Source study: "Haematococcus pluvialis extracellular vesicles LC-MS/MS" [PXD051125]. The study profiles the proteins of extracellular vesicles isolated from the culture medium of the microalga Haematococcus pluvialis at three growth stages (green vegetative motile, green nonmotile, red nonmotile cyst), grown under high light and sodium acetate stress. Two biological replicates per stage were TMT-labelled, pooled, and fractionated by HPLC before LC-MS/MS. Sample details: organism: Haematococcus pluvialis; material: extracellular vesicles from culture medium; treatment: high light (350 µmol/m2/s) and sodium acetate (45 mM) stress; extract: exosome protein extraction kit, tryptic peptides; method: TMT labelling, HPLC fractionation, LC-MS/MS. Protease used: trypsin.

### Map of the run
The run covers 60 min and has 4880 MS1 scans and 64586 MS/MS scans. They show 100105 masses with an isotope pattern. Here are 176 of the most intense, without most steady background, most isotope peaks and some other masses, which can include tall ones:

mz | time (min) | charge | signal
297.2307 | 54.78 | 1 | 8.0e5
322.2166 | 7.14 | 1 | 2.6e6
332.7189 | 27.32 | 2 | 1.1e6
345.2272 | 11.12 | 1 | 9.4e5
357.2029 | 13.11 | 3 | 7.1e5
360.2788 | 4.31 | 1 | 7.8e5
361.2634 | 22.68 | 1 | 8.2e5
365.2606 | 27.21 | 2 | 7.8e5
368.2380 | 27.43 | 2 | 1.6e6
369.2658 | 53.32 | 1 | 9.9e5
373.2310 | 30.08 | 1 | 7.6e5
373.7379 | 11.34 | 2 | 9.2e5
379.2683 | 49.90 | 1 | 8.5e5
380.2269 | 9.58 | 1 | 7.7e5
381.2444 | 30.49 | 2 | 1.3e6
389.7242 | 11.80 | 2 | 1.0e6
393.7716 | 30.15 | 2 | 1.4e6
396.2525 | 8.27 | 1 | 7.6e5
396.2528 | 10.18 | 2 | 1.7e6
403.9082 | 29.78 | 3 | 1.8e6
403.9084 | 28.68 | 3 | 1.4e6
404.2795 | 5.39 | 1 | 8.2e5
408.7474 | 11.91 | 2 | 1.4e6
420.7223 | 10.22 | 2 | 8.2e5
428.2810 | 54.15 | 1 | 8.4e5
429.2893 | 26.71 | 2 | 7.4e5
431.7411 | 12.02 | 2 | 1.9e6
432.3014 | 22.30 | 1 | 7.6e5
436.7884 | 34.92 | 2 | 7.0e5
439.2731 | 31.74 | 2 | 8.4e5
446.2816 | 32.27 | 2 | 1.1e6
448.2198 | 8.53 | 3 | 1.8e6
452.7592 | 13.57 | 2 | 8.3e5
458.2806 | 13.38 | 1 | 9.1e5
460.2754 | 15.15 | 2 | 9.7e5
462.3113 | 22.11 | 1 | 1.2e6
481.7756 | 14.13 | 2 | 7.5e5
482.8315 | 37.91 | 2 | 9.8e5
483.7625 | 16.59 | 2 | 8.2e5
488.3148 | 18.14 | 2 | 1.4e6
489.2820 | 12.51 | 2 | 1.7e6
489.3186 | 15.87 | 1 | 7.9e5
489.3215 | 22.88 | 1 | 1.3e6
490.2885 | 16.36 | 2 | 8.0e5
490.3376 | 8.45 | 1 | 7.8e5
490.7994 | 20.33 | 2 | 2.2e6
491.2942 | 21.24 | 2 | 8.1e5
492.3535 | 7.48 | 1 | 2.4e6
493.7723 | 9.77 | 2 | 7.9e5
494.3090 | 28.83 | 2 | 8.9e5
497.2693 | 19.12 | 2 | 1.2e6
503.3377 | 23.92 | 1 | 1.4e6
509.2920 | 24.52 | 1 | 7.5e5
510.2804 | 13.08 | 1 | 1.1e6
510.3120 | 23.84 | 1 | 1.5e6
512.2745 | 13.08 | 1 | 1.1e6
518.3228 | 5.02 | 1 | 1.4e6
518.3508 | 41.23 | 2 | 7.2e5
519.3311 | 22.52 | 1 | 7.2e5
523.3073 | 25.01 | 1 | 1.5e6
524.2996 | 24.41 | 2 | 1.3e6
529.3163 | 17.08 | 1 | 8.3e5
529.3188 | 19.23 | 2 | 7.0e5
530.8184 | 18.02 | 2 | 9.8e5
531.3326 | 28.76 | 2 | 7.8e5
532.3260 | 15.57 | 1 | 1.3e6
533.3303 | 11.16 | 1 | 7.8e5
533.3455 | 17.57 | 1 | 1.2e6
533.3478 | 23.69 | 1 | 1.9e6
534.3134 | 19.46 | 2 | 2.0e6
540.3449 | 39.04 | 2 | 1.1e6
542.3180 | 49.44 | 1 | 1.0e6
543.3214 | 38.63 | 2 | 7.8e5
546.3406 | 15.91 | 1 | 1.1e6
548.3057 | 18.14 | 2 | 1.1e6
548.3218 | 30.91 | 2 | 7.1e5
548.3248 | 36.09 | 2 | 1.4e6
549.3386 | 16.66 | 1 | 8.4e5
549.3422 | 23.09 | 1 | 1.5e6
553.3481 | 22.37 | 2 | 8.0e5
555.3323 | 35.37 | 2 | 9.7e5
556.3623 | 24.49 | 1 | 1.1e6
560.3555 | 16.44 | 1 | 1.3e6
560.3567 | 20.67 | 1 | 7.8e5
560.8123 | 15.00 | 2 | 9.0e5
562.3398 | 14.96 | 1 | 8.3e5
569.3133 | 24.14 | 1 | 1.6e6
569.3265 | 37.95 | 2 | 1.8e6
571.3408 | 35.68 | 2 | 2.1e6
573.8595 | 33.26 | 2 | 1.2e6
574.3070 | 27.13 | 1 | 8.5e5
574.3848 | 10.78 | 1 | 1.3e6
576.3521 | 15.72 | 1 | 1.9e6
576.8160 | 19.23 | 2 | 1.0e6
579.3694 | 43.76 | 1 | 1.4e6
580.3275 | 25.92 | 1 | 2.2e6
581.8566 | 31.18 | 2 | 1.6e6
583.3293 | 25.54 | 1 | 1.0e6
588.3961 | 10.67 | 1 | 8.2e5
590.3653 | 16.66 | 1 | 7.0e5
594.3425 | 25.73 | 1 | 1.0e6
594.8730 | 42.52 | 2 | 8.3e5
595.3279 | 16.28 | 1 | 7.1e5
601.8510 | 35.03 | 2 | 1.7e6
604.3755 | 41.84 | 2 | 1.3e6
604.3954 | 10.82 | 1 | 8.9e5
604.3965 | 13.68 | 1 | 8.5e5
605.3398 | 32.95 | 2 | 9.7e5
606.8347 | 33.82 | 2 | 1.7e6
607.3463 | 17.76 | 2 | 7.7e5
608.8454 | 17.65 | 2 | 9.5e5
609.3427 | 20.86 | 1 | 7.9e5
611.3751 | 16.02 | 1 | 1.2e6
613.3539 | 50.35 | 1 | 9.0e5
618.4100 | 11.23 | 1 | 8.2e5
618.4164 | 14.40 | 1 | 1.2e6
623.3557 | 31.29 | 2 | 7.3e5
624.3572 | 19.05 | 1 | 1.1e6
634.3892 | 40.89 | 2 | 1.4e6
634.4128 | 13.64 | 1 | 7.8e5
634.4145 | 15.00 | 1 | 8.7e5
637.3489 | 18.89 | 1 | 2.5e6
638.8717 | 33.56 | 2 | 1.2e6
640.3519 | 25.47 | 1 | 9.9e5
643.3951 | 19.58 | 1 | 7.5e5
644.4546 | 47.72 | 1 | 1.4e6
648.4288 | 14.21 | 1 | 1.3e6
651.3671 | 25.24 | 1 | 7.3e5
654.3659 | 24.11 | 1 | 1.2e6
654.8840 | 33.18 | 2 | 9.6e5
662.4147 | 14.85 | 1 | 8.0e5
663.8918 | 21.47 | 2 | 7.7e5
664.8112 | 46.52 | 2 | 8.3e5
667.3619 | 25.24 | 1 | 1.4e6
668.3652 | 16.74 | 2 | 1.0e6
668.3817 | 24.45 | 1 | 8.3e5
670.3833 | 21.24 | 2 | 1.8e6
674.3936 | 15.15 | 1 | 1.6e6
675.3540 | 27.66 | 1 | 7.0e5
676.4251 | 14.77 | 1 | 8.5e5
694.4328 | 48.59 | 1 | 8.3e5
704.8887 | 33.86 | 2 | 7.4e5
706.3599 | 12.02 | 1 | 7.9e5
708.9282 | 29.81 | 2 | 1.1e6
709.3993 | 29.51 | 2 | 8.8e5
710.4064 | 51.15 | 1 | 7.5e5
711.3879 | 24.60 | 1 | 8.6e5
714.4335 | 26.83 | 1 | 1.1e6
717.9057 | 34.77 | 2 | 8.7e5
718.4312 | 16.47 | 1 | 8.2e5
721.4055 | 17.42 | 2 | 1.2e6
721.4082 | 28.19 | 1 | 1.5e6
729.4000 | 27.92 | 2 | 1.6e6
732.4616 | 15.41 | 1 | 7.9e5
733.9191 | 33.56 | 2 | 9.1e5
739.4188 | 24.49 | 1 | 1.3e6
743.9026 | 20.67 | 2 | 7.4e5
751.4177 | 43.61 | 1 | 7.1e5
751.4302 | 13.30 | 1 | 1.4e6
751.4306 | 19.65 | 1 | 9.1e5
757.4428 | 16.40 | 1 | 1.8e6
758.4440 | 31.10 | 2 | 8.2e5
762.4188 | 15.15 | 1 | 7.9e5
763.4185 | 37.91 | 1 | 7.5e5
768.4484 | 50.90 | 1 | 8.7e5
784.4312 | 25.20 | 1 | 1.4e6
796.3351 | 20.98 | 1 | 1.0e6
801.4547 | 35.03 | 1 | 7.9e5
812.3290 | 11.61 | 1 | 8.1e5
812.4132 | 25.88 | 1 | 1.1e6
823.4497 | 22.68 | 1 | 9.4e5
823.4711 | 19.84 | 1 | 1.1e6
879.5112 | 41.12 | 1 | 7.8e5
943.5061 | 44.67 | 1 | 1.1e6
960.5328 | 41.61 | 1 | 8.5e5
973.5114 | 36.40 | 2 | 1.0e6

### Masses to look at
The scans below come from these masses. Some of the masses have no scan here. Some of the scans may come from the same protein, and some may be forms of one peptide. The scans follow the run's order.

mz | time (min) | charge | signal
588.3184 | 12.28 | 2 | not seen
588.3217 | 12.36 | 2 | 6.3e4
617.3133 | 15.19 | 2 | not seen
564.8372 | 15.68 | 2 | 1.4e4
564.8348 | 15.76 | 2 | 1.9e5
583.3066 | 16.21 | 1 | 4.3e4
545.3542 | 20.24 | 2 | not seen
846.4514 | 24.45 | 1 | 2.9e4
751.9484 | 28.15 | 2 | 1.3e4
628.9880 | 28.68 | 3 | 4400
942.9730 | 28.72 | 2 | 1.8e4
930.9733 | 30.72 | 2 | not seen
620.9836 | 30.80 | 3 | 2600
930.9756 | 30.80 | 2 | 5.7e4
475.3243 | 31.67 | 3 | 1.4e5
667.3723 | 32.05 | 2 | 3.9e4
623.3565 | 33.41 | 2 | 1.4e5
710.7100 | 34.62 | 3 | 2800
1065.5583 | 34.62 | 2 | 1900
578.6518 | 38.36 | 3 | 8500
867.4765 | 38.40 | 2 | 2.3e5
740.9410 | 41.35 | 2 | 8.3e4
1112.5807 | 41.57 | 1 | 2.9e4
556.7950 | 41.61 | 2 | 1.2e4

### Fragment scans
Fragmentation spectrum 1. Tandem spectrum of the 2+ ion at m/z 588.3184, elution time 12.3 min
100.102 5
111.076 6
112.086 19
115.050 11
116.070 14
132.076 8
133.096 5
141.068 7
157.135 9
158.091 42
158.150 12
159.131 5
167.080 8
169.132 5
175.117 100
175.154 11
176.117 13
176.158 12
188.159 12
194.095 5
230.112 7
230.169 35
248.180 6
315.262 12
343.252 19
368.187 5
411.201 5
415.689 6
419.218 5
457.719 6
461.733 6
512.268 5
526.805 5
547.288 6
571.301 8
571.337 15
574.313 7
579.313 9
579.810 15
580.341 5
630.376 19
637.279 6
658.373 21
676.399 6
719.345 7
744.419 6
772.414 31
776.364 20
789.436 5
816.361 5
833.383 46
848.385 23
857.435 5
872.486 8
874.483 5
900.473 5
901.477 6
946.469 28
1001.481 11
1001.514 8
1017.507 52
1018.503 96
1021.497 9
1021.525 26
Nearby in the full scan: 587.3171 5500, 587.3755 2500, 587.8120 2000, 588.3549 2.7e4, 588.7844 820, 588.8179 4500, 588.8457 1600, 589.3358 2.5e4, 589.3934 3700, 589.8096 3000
What each peak is: 175.117 -> y1, 833.383 -> y8, 158.091 -> y1-NH3, 230.169 -> tag ion, 772.414 -> b6, 658.373 -> b5, 776.364 -> y7, 630.376 -> a5, 112.086 -> immonium R-NH3, 343.252 -> b1, 579.810 -> prec-NH3^2, 571.337 -> b4, 315.262 -> a1, 579.313 -> prec-H2O^2, 1001.514 -> b8, 719.345 -> y6, 744.419 -> a6, 901.477 -> b7 iso1, 900.473 -> b7, 816.361 -> y8-NH3
Candidate peptides: {"(tmt)-LGGNSNQTR": "high, 99%"}
From: assimilatory sulfite reductase (ferredoxin) (HaLaN_28948, A0A6A0AC33, Haematococcus lacustris)

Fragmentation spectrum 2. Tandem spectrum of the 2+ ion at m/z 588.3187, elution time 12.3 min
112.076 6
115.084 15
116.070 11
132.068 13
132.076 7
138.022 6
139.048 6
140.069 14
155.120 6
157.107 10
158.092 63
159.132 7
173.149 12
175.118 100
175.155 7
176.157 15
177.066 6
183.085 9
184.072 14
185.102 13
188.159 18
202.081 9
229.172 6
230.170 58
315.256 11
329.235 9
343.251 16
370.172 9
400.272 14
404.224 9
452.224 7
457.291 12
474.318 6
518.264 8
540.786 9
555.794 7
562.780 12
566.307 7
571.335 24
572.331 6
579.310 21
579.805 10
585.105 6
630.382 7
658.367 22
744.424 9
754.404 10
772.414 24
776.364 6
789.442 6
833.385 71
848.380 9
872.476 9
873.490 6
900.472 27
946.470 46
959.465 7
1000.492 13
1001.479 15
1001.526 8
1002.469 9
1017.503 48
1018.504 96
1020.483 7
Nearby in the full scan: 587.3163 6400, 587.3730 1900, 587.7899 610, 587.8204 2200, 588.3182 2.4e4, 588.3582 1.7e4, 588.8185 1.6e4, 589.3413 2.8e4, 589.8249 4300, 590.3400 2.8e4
Same precursor as scan 1 and at about the same time. Shared peaks include scan 1's b4, b5, b6, b7, b8, y1, y7 and y8.
What each peak is: 175.118 -> y1, 833.385 -> y8, 158.092 -> y1-NH3, 230.170 -> tag ion, 900.472 -> b7, 571.335 -> b4, 772.414 -> b6, 658.367 -> b5, 579.310 -> prec-H2O^2, 343.251 -> b1, 184.072 -> int NS-H2O, 400.272 -> b2, 457.291 -> b3, 315.256 -> a1, 157.107 -> y1-H2O, 754.404 -> b6-H2O, 579.805 -> prec-NH3^2, 872.476 -> a7, 202.081 -> int NS, 404.224 -> y3, 1001.526 -> b8, 518.264 -> y4, 776.364 -> y7
Candidate peptides: {"(tmt)-LGGNSNQTR": "high, 99%"}
From: assimilatory sulfite reductase (ferredoxin) (HaLaN_28948, A0A6A0AC33, Haematococcus lacustris)

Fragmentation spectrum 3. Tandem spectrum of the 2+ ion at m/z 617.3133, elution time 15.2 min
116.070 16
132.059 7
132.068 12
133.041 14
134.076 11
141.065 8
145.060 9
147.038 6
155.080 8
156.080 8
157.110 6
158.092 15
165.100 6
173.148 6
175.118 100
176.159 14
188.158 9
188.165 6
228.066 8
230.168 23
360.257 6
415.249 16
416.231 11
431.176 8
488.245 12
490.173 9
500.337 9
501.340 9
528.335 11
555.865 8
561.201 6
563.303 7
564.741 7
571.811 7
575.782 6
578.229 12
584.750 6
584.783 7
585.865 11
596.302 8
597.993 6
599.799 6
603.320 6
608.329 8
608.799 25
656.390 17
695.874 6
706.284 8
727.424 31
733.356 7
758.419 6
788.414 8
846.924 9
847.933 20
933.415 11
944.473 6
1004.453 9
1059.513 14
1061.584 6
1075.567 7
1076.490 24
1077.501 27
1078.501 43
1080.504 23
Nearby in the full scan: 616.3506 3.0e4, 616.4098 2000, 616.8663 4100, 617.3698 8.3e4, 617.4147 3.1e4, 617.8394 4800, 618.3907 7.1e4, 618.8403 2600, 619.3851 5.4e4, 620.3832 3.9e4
What each peak is: 175.118 -> y1, 727.424 -> b5, 608.799 -> prec-NH3^2, 230.168 -> tag ion, 656.390 -> b4, 415.249 -> b2, 158.092 -> y1-NH3, 1059.513 -> b8, 133.041 -> immonium C(cam), 578.229 -> y5, 528.335 -> b3, 933.415 -> y8, 490.173 -> y4-NH3, 500.337 -> a3, 706.284 -> y6, 561.201 -> y5-NH3, 944.473 -> b7
Candidate peptides: {"(tmt)-ANLQAC(cam)GDR": "high, 99%"}
From: Clathrin heavy chain (HaLaN_25106, A0A699ZW24, Haematococcus lacustris)

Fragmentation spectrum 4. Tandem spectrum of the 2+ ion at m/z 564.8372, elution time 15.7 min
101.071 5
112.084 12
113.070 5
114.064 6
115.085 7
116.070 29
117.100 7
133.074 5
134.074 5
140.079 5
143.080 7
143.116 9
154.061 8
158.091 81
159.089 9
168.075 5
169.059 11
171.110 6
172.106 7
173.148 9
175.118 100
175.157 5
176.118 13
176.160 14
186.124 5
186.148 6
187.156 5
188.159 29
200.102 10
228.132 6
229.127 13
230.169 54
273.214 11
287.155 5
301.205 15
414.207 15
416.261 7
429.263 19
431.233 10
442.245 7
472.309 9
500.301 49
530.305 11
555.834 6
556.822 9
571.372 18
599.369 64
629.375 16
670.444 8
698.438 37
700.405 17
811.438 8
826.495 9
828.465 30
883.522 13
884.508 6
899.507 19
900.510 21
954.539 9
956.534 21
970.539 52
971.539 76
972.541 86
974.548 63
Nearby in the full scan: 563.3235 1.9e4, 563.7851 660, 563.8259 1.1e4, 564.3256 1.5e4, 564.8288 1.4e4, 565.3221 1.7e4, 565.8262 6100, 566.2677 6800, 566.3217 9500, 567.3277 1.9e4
What each peak is: 175.118 -> y1, 158.091 -> y1-NH3, 599.369 -> b4, 230.169 -> tag ion, 500.301 -> b3, 698.438 -> b5, 828.465 -> y8, 429.263 -> b2, 571.372 -> a4, 700.405 -> y7, 629.375 -> y6, 301.205 -> b1, 414.207 -> y4-NH3, 883.522 -> b7, 229.127 -> y2-NH3, 530.305 -> y5, 273.214 -> a1, 200.102 -> int QA, 431.233 -> y4, 143.116 -> int AV-CO, 472.309 -> a3, 826.495 -> b6, 811.438 -> y8-NH3, 670.444 -> a5, 172.106 -> int QA-CO, 228.132 -> int VQ, 171.110 -> int AV, 555.834 -> prec-H2O^2, 101.071 -> immonium Q
Candidate peptides: {"(tmt)-AQAVVQGAR": "high, 99%"}
From: Glycosyltransferase-like protein LARGE2 (HaLaN_29145, A0A6A0AE02, Haematococcus lacustris)

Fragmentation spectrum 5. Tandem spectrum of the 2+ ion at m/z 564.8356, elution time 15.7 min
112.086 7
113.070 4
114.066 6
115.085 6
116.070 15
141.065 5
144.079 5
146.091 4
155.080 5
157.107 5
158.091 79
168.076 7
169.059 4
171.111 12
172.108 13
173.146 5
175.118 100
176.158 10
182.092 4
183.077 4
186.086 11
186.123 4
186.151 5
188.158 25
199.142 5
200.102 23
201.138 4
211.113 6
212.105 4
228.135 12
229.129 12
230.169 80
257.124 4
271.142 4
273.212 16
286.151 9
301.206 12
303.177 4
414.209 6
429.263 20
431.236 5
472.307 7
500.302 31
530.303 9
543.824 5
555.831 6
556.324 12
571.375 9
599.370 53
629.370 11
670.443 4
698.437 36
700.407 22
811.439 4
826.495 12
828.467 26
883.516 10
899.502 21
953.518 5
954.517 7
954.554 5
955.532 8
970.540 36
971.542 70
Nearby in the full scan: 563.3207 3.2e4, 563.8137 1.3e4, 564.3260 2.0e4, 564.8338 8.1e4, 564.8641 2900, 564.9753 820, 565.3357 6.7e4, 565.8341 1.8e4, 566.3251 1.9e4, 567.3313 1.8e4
Same precursor as scan 4 and at about the same time. The peaks in common include scan 4's b6, b7, y1, y4, y5, y6, y7 and y8.
What each peak is: 175.118 -> y1, 230.169 -> tag ion, 158.091 -> y1-NH3, 599.370 -> b4, 698.437 -> b5, 500.302 -> b3, 828.467 -> y8, 200.102 -> int QA, 700.407 -> y7, 429.263 -> b2, 273.212 -> a1, 172.108 -> int QA-CO, 229.129 -> y2-NH3, 556.324 -> prec-NH3^2, 301.206 -> b1, 826.495 -> b6, 171.111 -> int AV, 228.135 -> int VQ, 186.086 -> int QG, 629.370 -> y6, 883.516 -> b7, 530.303 -> y5, 571.375 -> a4, 286.151 -> y3-NH3, 472.307 -> a3, 112.086 -> immonium R-NH3, 555.831 -> prec-H2O^2, 414.209 -> y4-NH3, 431.236 -> y4, 954.554 -> b8, 199.142 -> int VV, 157.107 -> y1-H2O, 670.443 -> a5, 257.124 -> int QGA, 811.439 -> y8-NH3, 303.177 -> y3
Candidate peptides: {"(tmt)-AQAVVQGAR": "high, 99%"}
From: Glycosyltransferase-like protein LARGE2 (HaLaN_29145, A0A6A0AE02, Haematococcus lacustris)

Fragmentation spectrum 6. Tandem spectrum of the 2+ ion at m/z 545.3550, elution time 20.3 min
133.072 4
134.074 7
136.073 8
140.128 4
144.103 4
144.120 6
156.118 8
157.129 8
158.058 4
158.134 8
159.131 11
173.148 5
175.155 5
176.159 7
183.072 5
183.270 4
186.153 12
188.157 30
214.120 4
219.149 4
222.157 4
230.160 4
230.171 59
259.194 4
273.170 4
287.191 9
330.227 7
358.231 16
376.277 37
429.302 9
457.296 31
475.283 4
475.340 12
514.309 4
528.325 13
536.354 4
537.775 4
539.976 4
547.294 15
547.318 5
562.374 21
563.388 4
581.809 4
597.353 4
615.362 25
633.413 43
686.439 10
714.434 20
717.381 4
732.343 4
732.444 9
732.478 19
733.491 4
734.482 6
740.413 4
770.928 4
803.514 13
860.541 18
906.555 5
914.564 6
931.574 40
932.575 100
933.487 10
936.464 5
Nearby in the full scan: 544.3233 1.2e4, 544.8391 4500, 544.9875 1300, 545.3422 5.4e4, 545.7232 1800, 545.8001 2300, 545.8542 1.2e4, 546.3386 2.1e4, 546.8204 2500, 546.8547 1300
What each peak is: 230.171 -> tag ion, 633.413 -> y4, 376.277 -> y1, 457.296 -> b3, 615.362 -> b5, 562.374 -> y3, 714.434 -> b6, 732.478 -> y5, 358.231 -> b2, 528.325 -> b4, 803.514 -> y6, 475.340 -> y2, 686.439 -> a6, 287.191 -> b1, 429.302 -> a3, 259.194 -> a1, 536.354 -> prec-H2O^2, 597.353 -> b5-H2O
Candidate peptides: {"(tmt)-GAVASVK(tmt)": "high, 99%"}
From: Polyadenylate-binding protein (HaLaN_02092, A0A699YML2, Haematococcus lacustris)

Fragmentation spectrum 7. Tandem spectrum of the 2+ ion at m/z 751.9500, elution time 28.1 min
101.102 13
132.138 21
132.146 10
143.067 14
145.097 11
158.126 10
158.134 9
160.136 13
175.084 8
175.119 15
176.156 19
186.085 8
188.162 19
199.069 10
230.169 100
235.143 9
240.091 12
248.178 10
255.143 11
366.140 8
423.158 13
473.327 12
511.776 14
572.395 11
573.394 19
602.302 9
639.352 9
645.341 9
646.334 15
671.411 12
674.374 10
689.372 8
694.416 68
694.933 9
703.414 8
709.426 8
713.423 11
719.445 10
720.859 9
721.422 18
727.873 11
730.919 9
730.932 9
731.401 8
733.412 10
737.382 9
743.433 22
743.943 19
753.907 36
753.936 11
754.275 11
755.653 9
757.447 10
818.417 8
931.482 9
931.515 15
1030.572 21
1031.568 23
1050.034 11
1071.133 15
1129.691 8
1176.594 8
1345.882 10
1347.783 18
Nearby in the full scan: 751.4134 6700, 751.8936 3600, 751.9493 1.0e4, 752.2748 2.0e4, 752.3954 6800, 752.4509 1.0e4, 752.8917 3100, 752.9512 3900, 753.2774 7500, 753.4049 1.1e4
What each peak is: 230.169 -> tag ion, 694.416 -> b11^2, 1031.568 -> b10 iso1, 743.433 -> prec-NH3^2, 1030.572 -> b10, 646.334 -> b6, 473.327 -> y2, 572.395 -> y3, 818.417 -> b8
Candidate peptides: {"(tmt)-GSGGGTATLVK(tmt)P": "high, 99%"}
From: assimilatory sulfite reductase (ferredoxin) (HaLaN_28948, A0A6A0AC33, Haematococcus lacustris)

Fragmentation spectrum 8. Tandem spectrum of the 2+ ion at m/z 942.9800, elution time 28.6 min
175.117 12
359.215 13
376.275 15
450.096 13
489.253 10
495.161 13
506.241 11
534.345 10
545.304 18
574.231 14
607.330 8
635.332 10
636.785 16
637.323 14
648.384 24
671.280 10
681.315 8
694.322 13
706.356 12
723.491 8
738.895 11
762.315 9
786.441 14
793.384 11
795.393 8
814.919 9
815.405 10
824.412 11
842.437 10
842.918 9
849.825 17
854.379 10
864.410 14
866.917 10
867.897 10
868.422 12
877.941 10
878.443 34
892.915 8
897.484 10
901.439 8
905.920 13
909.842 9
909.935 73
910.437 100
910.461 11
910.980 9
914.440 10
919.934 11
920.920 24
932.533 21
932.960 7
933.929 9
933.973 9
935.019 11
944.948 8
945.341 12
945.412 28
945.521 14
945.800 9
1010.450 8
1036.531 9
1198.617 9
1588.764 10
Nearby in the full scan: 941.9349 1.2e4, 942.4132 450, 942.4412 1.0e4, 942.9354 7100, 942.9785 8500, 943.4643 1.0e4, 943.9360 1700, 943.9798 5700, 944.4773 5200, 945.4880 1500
What each peak is: 648.384 -> y4, 932.533 -> y7, 376.275 -> y1, 359.215 -> b1, 706.356 -> b4, 793.384 -> b5, 635.332 -> b3, 534.345 -> y3, 933.973 -> prec-H2O^2, 607.330 -> a3, 1010.450 -> b7
Candidate peptides: {"(tmt)-EEFASC(cam)GNINSAK(tmt)": "high, 99%"}
From: a variant or close relative of Polyadenylate-binding protein (HaLaN_02092, A0A699YML2, Haematococcus lacustris)

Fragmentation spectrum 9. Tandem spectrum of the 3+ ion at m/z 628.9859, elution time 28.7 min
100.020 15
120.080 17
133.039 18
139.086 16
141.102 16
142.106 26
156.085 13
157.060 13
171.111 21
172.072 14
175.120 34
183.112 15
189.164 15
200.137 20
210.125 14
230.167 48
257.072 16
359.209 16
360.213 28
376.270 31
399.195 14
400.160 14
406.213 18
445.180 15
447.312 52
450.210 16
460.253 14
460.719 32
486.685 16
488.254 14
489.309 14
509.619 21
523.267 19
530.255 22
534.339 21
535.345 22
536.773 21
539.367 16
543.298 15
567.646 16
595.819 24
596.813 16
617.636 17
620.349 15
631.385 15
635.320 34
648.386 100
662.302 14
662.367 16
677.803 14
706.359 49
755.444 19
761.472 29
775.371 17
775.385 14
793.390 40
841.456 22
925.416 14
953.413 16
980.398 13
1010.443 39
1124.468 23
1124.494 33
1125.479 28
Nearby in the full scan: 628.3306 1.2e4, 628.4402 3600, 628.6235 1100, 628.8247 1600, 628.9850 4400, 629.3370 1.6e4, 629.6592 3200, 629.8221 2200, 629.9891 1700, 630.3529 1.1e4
The same neutral mass as scan 8, at another charge and at about the same time. The peaks in common include scan 8's b1, b3, b4, b5, b7, y1, y3 and y4.
What each peak is: 648.386 -> y4, 447.312 -> y2, 706.359 -> b4, 793.390 -> b5, 1010.443 -> b7, 635.320 -> b3, 1124.494 -> b8, 376.270 -> y1, 761.472 -> y5, 534.339 -> y3, 120.080 -> immonium F, 359.209 -> b1, 953.413 -> b6, 460.253 -> a2, 775.385 -> b5-H2O, 399.195 -> int GNIN, 488.254 -> b2
Candidate peptides: {"(tmt)-EEFASC(cam)GNINSAK(tmt)": "high, 99%"}
From: a variant or close relative of Polyadenylate-binding protein (HaLaN_02092, A0A699YML2, Haematococcus lacustris)

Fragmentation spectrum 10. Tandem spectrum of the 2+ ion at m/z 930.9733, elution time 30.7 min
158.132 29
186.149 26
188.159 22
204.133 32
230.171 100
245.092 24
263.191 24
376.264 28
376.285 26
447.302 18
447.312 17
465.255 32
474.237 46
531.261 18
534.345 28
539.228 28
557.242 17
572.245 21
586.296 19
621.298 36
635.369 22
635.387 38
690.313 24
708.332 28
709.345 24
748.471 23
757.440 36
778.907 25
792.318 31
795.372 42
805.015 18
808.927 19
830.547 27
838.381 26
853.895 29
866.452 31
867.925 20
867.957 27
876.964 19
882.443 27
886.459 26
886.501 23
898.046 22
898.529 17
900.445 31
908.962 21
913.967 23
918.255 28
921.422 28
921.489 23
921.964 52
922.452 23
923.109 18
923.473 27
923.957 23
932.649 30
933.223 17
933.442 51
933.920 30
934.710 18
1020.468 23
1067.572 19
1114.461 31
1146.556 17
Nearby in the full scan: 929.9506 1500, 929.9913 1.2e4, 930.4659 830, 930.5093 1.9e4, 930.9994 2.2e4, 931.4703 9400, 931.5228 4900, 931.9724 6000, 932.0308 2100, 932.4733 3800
What each peak is: 230.171 -> tag ion, 921.964 -> prec-H2O^2, 474.237 -> b2, 795.372 -> b5, 635.387 -> y4, 621.298 -> b3, 708.332 -> b4, 534.345 -> y3, 690.313 -> b4-H2O, 748.471 -> y5, 922.452 -> prec-NH3^2, 447.312 -> y2
Candidate peptides: {"(tmt)-DEFSSC(cam)GTITSAK(tmt)": "high, 99%"}
From: Polyadenylate-binding protein (HaLaN_02092, A0A699YML2, Haematococcus lacustris)

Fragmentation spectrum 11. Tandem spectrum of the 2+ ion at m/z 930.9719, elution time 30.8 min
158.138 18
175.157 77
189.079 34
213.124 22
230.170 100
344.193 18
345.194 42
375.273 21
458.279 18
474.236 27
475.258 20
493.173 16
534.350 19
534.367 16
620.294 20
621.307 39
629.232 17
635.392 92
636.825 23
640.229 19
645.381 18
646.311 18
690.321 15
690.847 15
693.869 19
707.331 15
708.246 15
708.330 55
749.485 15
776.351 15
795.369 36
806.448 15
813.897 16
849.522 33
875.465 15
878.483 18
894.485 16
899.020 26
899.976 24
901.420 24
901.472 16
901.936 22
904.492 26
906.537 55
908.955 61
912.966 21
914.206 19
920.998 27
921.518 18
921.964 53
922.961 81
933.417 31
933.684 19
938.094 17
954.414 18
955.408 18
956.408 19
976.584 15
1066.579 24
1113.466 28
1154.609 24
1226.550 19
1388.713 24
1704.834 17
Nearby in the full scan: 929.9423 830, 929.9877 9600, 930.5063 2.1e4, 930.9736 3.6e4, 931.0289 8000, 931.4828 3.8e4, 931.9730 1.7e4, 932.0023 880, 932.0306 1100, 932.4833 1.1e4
Same precursor as scan 10 and at about the same time. The peaks in common include that scan's b2, b3, b4, b5, y3 and y4.
What each peak is: 230.170 -> tag ion, 635.392 -> y4, 708.330 -> b4, 906.537 -> y7, 921.964 -> prec-H2O^2, 345.194 -> b1, 621.307 -> b3, 795.369 -> b5, 849.522 -> y6, 1113.466 -> b8, 474.236 -> b2, 1066.579 -> y8, 534.350 -> y3, 956.408 -> b6 iso1, 1226.550 -> b9, 955.408 -> b6, 690.321 -> b4-H2O
Candidate peptides: {"(tmt)-DEFSSC(cam)GTITSAK(tmt)": "high, 99%"}
From: Polyadenylate-binding protein (HaLaN_02092, A0A699YML2, Haematococcus lacustris)

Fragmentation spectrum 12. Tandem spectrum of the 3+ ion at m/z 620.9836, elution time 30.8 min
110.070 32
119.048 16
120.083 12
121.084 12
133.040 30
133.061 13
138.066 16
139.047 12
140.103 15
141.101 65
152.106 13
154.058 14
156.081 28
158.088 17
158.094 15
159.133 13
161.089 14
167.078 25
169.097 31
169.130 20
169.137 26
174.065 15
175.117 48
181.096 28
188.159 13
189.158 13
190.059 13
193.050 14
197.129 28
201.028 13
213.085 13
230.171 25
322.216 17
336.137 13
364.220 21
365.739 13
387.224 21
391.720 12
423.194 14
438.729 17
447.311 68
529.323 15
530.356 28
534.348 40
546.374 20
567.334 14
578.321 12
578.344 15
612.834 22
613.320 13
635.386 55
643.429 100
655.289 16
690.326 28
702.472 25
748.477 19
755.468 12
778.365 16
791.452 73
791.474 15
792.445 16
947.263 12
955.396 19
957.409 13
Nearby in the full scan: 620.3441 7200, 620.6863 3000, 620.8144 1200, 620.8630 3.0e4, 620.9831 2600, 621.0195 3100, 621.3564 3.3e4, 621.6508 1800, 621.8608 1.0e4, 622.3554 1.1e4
The same neutral mass as scan 11, at another charge and at about the same time. Recurring here: that scan's b6, y3 and y4.
What each peak is: 447.311 -> y2, 635.386 -> y4, 534.348 -> y3, 690.326 -> b4-H2O, 230.171 -> tag ion, 955.396 -> b6, 748.477 -> y5, 365.739 -> y5-H2O^2, 120.083 -> immonium F
Candidate peptides: {"(tmt)-DEFSSC(cam)GTITSAK(tmt)": "fairly high, 90%"}
From: Polyadenylate-binding protein (HaLaN_02092, A0A699YML2, Haematococcus lacustris)

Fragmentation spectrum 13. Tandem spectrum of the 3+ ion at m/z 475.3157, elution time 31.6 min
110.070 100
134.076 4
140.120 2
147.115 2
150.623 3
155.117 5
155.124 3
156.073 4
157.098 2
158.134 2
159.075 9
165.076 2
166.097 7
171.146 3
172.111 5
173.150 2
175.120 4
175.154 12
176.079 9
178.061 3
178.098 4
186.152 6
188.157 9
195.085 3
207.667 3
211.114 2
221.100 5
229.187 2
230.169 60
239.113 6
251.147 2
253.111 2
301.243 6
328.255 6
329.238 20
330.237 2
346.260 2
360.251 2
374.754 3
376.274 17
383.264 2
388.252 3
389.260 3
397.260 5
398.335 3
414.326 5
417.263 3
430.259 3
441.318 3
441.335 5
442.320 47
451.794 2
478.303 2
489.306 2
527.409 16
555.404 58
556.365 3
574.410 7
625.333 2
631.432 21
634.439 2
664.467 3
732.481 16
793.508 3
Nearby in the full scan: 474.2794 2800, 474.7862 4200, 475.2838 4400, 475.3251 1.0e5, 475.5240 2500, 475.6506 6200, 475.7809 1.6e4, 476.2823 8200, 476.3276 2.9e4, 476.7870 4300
What each peak is: 110.070 -> immonium H, 230.169 -> tag ion, 555.404 -> b3, 442.320 -> b2, 631.432 -> y4, 329.238 -> b1, 376.274 -> y1, 527.409 -> a3, 732.481 -> y5, 159.075 -> int TG, 574.410 -> y3, 301.243 -> a1, 239.113 -> int HT, 414.326 -> a2, 397.260 -> b5^2, 388.252 -> b5-H2O^2, 793.508 -> b5, 157.098 -> int GV, 251.147 -> int LH
Candidate peptides: {"(tmt)-VLLHTGVVK(tmt)": "high, 99%"}
From: Guanosine nucleotide diphosphate dissociation inhibitor (HaLaN_10276, A0A699Z4P5, Haematococcus lacustris)

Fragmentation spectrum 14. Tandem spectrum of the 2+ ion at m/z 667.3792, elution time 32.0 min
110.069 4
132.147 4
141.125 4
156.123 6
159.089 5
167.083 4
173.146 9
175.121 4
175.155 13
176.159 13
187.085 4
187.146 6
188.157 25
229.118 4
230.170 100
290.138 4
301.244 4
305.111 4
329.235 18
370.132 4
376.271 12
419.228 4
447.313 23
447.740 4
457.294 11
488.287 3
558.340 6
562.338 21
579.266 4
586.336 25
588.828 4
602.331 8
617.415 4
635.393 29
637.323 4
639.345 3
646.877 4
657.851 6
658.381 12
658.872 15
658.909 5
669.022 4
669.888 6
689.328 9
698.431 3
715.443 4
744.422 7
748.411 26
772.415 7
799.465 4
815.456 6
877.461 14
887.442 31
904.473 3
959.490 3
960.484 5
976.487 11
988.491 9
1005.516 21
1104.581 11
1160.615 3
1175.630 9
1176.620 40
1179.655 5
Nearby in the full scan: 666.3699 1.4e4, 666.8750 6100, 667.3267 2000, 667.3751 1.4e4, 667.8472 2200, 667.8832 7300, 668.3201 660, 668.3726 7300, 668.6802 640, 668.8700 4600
What each peak is: 230.170 -> tag ion, 887.442 -> b5, 748.411 -> y4, 586.336 -> b3, 447.313 -> y2, 1005.516 -> y6, 562.338 -> y3, 329.235 -> b1, 658.872 -> prec-NH3^2, 877.461 -> y5, 376.271 -> y1, 658.381 -> prec-H2O^2, 457.294 -> b2, 988.491 -> y6-NH3, 772.415 -> b4, 744.422 -> a4, 558.340 -> a3, 159.089 -> immonium W, 301.244 -> a1
Candidate peptides: {"(tmt)-VQEWDAK(tmt)": "high, 99%"}
From: Guanosine nucleotide diphosphate dissociation inhibitor (HaLaN_10276, A0A699Z4P5, Haematococcus lacustris)

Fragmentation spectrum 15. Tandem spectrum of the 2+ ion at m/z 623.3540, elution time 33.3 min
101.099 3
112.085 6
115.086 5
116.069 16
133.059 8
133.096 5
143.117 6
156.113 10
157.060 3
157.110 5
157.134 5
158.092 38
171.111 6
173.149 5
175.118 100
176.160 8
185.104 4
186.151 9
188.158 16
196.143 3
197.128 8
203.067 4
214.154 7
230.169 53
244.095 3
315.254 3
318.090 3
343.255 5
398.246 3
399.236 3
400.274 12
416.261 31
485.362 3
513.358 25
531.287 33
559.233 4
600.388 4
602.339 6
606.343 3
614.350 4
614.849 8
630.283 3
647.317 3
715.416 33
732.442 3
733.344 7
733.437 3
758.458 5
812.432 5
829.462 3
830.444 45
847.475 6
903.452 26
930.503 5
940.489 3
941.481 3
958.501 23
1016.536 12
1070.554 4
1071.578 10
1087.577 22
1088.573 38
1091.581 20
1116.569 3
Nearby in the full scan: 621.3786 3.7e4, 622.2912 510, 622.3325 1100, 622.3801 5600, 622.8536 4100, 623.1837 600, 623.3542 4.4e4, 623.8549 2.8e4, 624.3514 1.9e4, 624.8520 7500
What each peak is: 175.118 -> y1, 230.169 -> tag ion, 830.444 -> b6, 158.092 -> y1-NH3, 531.287 -> y4, 715.416 -> b5, 416.261 -> y3, 903.452 -> y8, 513.358 -> b3, 958.501 -> b7, 400.274 -> b2, 1071.578 -> b8, 733.344 -> y6, 171.111 -> int GL, 143.117 -> int GL-CO, 930.503 -> a7, 343.255 -> b1, 812.432 -> b6-H2O, 614.350 -> prec-H2O^2, 600.388 -> b4, 203.067 -> int SD, 940.489 -> b7-H2O, 399.236 -> y3-NH3, 485.362 -> a3, 398.246 -> y3-H2O, 315.254 -> a1, 941.481 -> b7-NH3, 318.090 -> int SDD
Candidate peptides: {"(tmt)-LGLSDDQLR": "high, 99%"}
From: CRAL-TRIO domain-containing protein (HaLaN_16455, A0A699ZDZ4, Haematococcus lacustris)

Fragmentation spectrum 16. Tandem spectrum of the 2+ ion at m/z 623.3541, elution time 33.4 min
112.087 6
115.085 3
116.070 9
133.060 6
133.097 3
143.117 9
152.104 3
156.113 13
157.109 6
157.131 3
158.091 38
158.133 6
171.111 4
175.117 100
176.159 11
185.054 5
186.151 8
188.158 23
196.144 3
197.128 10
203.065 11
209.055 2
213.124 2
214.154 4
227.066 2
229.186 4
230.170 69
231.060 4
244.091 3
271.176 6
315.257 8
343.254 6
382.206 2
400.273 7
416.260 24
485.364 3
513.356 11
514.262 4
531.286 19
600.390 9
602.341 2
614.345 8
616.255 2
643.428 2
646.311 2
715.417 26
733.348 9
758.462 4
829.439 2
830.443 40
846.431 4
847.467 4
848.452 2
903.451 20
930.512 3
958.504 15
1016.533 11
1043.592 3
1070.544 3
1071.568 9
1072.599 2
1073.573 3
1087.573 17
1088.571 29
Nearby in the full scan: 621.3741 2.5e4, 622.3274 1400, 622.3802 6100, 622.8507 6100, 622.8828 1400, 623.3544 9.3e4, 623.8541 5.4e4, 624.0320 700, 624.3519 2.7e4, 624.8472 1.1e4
Same precursor as scan 15 and at about the same time. Recurring here: scan 15's b6, b7, b8, y1, y3, y4, y6 and y8.
What each peak is: 175.117 -> y1, 230.170 -> tag ion, 830.443 -> b6, 158.091 -> y1-NH3, 715.417 -> b5, 416.260 -> y3, 903.451 -> y8, 531.286 -> y4, 958.504 -> b7, 203.065 -> int SD, 513.356 -> b3, 1071.568 -> b8, 733.348 -> y6, 600.390 -> b4, 143.117 -> int GL-CO, 315.257 -> a1, 614.345 -> prec-H2O^2, 400.273 -> b2, 271.176 -> y2-NH3, 112.087 -> immonium R-NH3, 157.109 -> y1-H2O, 343.254 -> b1, 185.054 -> int SD-H2O, 171.111 -> int GL, 514.262 -> y4-NH3, 846.431 -> y7, 231.060 -> int DD, 244.091 -> int DQ, 1043.592 -> a8, 485.364 -> a3, 930.512 -> a7, 646.311 -> y5
Candidate peptides: {"(tmt)-LGLSDDQLR": "high, 99%"}
From: CRAL-TRIO domain-containing protein (HaLaN_16455, A0A699ZDZ4, Haematococcus lacustris)

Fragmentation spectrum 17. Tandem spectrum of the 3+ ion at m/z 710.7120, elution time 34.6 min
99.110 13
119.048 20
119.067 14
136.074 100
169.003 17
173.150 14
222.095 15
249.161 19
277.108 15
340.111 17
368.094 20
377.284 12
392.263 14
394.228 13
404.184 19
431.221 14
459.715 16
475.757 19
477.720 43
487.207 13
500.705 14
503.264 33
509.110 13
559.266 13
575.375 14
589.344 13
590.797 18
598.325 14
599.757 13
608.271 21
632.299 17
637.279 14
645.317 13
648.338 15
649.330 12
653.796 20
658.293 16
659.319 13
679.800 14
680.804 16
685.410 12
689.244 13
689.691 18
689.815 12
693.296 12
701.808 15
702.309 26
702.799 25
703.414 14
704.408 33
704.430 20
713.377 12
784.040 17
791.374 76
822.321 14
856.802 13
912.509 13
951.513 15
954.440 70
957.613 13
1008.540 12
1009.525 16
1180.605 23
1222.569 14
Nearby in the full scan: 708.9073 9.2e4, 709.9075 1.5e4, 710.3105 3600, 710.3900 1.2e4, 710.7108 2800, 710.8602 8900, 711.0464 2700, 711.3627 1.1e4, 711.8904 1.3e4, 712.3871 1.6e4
What each peak is: 136.074 -> immonium Y, 791.374 -> b6, 954.440 -> b7, 503.264 -> b3, 704.408 -> y4, 1180.605 -> b9, 475.757 -> y6^2, 575.375 -> y3, 659.319 -> b5-H2O
Candidate peptides: {"(tmt)-ASDSSNYILVM(ox)EQAK(tmt)": "fairly high, 90%"}
From: Clathrin heavy chain (HaLaN_25106, A0A699ZW24, Haematococcus lacustris)

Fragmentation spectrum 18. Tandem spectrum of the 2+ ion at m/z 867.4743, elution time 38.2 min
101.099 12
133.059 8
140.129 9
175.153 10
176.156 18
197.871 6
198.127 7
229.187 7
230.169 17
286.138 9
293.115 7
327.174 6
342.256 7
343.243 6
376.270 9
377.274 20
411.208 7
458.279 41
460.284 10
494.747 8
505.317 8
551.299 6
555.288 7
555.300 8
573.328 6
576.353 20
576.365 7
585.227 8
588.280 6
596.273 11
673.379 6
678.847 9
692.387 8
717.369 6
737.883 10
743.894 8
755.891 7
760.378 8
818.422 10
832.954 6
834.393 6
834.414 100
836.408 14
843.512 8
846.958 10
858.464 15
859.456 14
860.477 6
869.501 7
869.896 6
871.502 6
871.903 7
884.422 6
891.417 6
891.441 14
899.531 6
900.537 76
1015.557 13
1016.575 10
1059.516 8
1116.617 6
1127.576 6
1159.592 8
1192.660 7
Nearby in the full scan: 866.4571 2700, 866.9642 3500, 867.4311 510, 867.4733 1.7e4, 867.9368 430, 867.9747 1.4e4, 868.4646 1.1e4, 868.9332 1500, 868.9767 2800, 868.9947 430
What each peak is: 834.414 -> b5, 900.537 -> y7, 458.279 -> b2, 576.353 -> y3, 230.169 -> tag ion, 858.464 -> prec-H2O^2, 891.441 -> b6, 1015.557 -> y8, 376.270 -> y1, 1059.516 -> b8, 555.300 -> b3-NH3, 843.512 -> y6, 505.317 -> y2
Candidate peptides: {"(tmt)-LDNFDGPAVAEK(tmt)": "high, 99%"}
From: Clathrin heavy chain (HaLaN_25106, A0A699ZW24, Haematococcus lacustris)

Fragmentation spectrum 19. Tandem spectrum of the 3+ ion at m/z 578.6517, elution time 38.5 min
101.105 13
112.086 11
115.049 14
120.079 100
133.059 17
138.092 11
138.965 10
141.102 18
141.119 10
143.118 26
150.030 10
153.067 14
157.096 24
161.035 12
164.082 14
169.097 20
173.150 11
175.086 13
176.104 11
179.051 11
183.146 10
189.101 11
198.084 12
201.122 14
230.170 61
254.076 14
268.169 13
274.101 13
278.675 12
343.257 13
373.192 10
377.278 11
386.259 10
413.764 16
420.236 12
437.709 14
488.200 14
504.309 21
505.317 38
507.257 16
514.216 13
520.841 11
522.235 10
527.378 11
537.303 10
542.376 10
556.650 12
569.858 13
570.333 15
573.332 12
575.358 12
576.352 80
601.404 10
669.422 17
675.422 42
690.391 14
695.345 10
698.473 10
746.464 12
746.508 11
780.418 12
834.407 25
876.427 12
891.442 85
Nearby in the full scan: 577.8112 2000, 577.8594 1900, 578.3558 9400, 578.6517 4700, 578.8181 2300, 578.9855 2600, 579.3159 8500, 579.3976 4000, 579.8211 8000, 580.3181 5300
The same neutral mass as scan 18, at another charge and at about the same time. Shared peaks include that scan's b5, b6, y2 and y3.
What each peak is: 120.079 -> immonium F, 891.442 -> b6, 576.352 -> y3, 230.170 -> tag ion, 675.422 -> y4, 505.317 -> y2, 834.407 -> b5, 343.257 -> b1, 746.464 -> y5
Candidate peptides: {"(tmt)-LDNFDGPAVAEK(tmt)": "high, 99%"}
From: Clathrin heavy chain (HaLaN_25106, A0A699ZW24, Haematococcus lacustris)

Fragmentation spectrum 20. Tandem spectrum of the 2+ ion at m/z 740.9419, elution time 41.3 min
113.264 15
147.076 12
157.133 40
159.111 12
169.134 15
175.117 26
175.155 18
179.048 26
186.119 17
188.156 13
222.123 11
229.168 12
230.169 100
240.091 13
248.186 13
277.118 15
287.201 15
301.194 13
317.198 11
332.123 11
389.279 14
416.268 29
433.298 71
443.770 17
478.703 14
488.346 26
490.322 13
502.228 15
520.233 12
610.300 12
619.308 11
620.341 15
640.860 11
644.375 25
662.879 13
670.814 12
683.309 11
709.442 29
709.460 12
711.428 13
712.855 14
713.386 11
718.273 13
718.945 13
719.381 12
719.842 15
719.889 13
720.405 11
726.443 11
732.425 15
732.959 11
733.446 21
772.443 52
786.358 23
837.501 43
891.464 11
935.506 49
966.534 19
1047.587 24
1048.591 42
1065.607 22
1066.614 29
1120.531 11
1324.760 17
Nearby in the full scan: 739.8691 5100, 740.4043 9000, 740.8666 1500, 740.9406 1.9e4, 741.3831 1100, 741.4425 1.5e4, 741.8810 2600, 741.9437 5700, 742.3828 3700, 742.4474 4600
What each peak is: 230.169 -> tag ion, 433.298 -> y2, 772.443 -> b5, 935.506 -> b6, 837.501 -> y5, 1048.591 -> b7, 416.268 -> b2, 1066.614 -> y7 iso1, 709.442 -> y4, 644.375 -> b4, 1047.587 -> y7-H2O, 1065.607 -> y7, 966.534 -> y6, 732.425 -> prec-NH3^2, 317.198 -> b1
Candidate peptides: {"(tmt)-SVVEQYLGK(tmt)": "high, 99%"}
From: assimilatory sulfite reductase (ferredoxin) (HaLaN_28948, A0A6A0AC33, Haematococcus lacustris)

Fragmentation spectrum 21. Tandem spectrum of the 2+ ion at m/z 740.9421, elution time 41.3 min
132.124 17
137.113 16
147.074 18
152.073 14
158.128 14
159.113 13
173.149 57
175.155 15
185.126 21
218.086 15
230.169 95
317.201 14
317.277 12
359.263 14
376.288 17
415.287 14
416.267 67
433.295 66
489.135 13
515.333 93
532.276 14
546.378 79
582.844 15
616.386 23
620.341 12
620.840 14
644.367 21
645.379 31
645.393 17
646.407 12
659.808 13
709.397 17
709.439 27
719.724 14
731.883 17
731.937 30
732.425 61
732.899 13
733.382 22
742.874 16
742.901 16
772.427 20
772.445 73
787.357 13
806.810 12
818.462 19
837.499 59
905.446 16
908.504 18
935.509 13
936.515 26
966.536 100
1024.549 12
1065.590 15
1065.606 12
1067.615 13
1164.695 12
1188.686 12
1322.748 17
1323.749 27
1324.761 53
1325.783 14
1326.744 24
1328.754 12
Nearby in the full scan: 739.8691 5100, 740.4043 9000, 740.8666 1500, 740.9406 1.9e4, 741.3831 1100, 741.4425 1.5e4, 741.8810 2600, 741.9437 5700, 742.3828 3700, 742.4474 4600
Same precursor as scan 20 and at about the same time. Shared peaks include scan 20's b2, b5, b6, y2, y4, y5, y6 and y7.
What each peak is: 966.536 -> y6, 230.169 -> tag ion, 515.333 -> b3, 546.378 -> y3, 772.445 -> b5, 416.267 -> b2, 433.295 -> y2, 732.425 -> prec-NH3^2, 837.499 -> y5, 731.937 -> prec-H2O^2, 709.439 -> y4, 582.844 -> y8^2, 415.287 -> y2-H2O, 317.201 -> b1, 935.509 -> b6, 1164.695 -> y8, 1065.606 -> y7
Candidate peptides: {"(tmt)-SVVEQYLGK(tmt)": "high, 99%"}
From: assimilatory sulfite reductase (ferredoxin) (HaLaN_28948, A0A6A0AC33, Haematococcus lacustris)

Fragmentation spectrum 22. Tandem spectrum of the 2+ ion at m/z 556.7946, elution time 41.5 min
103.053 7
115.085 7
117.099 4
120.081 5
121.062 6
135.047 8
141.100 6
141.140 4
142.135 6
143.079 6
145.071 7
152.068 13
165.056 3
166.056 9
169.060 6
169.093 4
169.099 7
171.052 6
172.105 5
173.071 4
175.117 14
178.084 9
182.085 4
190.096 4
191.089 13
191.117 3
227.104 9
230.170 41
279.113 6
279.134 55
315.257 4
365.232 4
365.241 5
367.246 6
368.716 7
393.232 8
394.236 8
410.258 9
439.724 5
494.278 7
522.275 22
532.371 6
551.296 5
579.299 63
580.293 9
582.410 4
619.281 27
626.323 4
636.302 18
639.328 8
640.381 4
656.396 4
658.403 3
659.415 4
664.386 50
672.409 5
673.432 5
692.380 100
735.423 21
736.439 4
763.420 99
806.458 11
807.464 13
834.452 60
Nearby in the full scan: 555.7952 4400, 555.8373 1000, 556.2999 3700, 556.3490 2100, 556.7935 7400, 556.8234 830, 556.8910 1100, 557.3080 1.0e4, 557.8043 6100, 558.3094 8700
What each peak is: 692.380 -> b4, 763.420 -> b5, 579.299 -> b3, 834.452 -> b6, 279.134 -> y2, 664.386 -> a4, 230.170 -> tag ion, 522.275 -> b2, 735.423 -> a5, 806.458 -> a6, 393.232 -> b1, 494.278 -> a2, 365.241 -> a1, 551.296 -> a3, 182.085 -> y1
Candidate peptides: {"(tmt)-YEGLAAPY": "high, 99%"}
From: Guanosine nucleotide diphosphate dissociation inhibitor (HaLaN_10276, A0A699Z4P5, Haematococcus lacustris)

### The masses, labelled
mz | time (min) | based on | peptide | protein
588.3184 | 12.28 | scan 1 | (tmt)-LGGNSNQTR | assimilatory sulfite reductase (ferredoxin) (A0A6A0AC33)
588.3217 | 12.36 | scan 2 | (tmt)-LGGNSNQTR | assimilatory sulfite reductase (ferredoxin) (A0A6A0AC33)
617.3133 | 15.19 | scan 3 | (tmt)-ANLQAC(cam)GDR | Clathrin heavy chain (A0A699ZW24)
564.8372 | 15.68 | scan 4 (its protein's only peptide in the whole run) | (tmt)-AQAVVQGAR | Glycosyltransferase-like protein LARGE2 (A0A6A0AE02) (rests on one peptide)
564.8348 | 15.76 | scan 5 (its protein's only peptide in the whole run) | (tmt)-AQAVVQGAR | Glycosyltransferase-like protein LARGE2 (A0A6A0AE02) (rests on one peptide)
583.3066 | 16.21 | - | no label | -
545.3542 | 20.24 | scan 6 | (tmt)-GAVASVK(tmt) | Polyadenylate-binding protein (A0A699YML2)
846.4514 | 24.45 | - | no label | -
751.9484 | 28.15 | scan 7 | (tmt)-GSGGGTATLVK(tmt)P | assimilatory sulfite reductase (ferredoxin) (A0A6A0AC33)
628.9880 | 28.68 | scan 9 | (tmt)-EEFASC(cam)GNINSAK(tmt) | a variant or close relative of Polyadenylate-binding protein (A0A699YML2)
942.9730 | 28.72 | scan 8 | (tmt)-EEFASC(cam)GNINSAK(tmt) | a variant or close relative of Polyadenylate-binding protein (A0A699YML2)
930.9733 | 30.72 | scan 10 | (tmt)-DEFSSC(cam)GTITSAK(tmt) | Polyadenylate-binding protein (A0A699YML2)
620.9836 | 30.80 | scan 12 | (tmt)-DEFSSC(cam)GTITSAK(tmt) | Polyadenylate-binding protein (A0A699YML2)
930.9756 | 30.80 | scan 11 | (tmt)-DEFSSC(cam)GTITSAK(tmt) | Polyadenylate-binding protein (A0A699YML2)
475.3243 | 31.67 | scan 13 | (tmt)-VLLHTGVVK(tmt) | Guanosine nucleotide diphosphate dissociation inhibitor (A0A699Z4P5)
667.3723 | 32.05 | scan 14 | (tmt)-VQEWDAK(tmt) | Guanosine nucleotide diphosphate dissociation inhibitor (A0A699Z4P5)
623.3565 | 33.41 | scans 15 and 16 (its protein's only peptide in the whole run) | (tmt)-LGLSDDQLR | CRAL-TRIO domain-containing protein (A0A699ZDZ4) (rests on one peptide)
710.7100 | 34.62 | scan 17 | (tmt)-ASDSSNYILVM(ox)EQAK(tmt) | Clathrin heavy chain (A0A699ZW24)
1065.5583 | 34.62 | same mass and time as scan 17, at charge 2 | (tmt)-ASDSSNYILVM(ox)EQAK(tmt) | Clathrin heavy chain (A0A699ZW24)
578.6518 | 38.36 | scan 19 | (tmt)-LDNFDGPAVAEK(tmt) | Clathrin heavy chain (A0A699ZW24)
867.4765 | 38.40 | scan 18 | (tmt)-LDNFDGPAVAEK(tmt) | Clathrin heavy chain (A0A699ZW24)
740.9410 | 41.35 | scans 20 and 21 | (tmt)-SVVEQYLGK(tmt) | assimilatory sulfite reductase (ferredoxin) (A0A6A0AC33)
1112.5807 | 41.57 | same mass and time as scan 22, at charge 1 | (tmt)-YEGLAAPY | Guanosine nucleotide diphosphate dissociation inhibitor (A0A699Z4P5)
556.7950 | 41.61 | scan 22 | (tmt)-YEGLAAPY | Guanosine nucleotide diphosphate dissociation inhibitor (A0A699Z4P5)

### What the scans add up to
- Scans 1, 2, 7, 20 and 21: 3 peptides of assimilatory sulfite reductase (ferredoxin) (HaLaN_28948, A0A6A0AC33, Haematococcus lacustris). These scans cover residues 387-395, 590-598 and 681-692 of its 731 residues.
- Scans 3, 17, 18 and 19: 3 peptides of Clathrin heavy chain (HaLaN_25106, A0A699ZW24, Haematococcus lacustris). These scans cover residues 109-120, 195-209 and 260-268 of its 526 residues.
- Scans 6, 8, 9, 10, 11 and 12: 3 peptides of Polyadenylate-binding protein (HaLaN_02092, A0A699YML2, Haematococcus lacustris) or of its close relatives.
- Scans 13, 14 and 22: 3 peptides of Guanosine nucleotide diphosphate dissociation inhibitor (HaLaN_10276, A0A699Z4P5, Haematococcus lacustris). These scans cover residues 57-65, 103-109 and 150-157 of its 362 residues.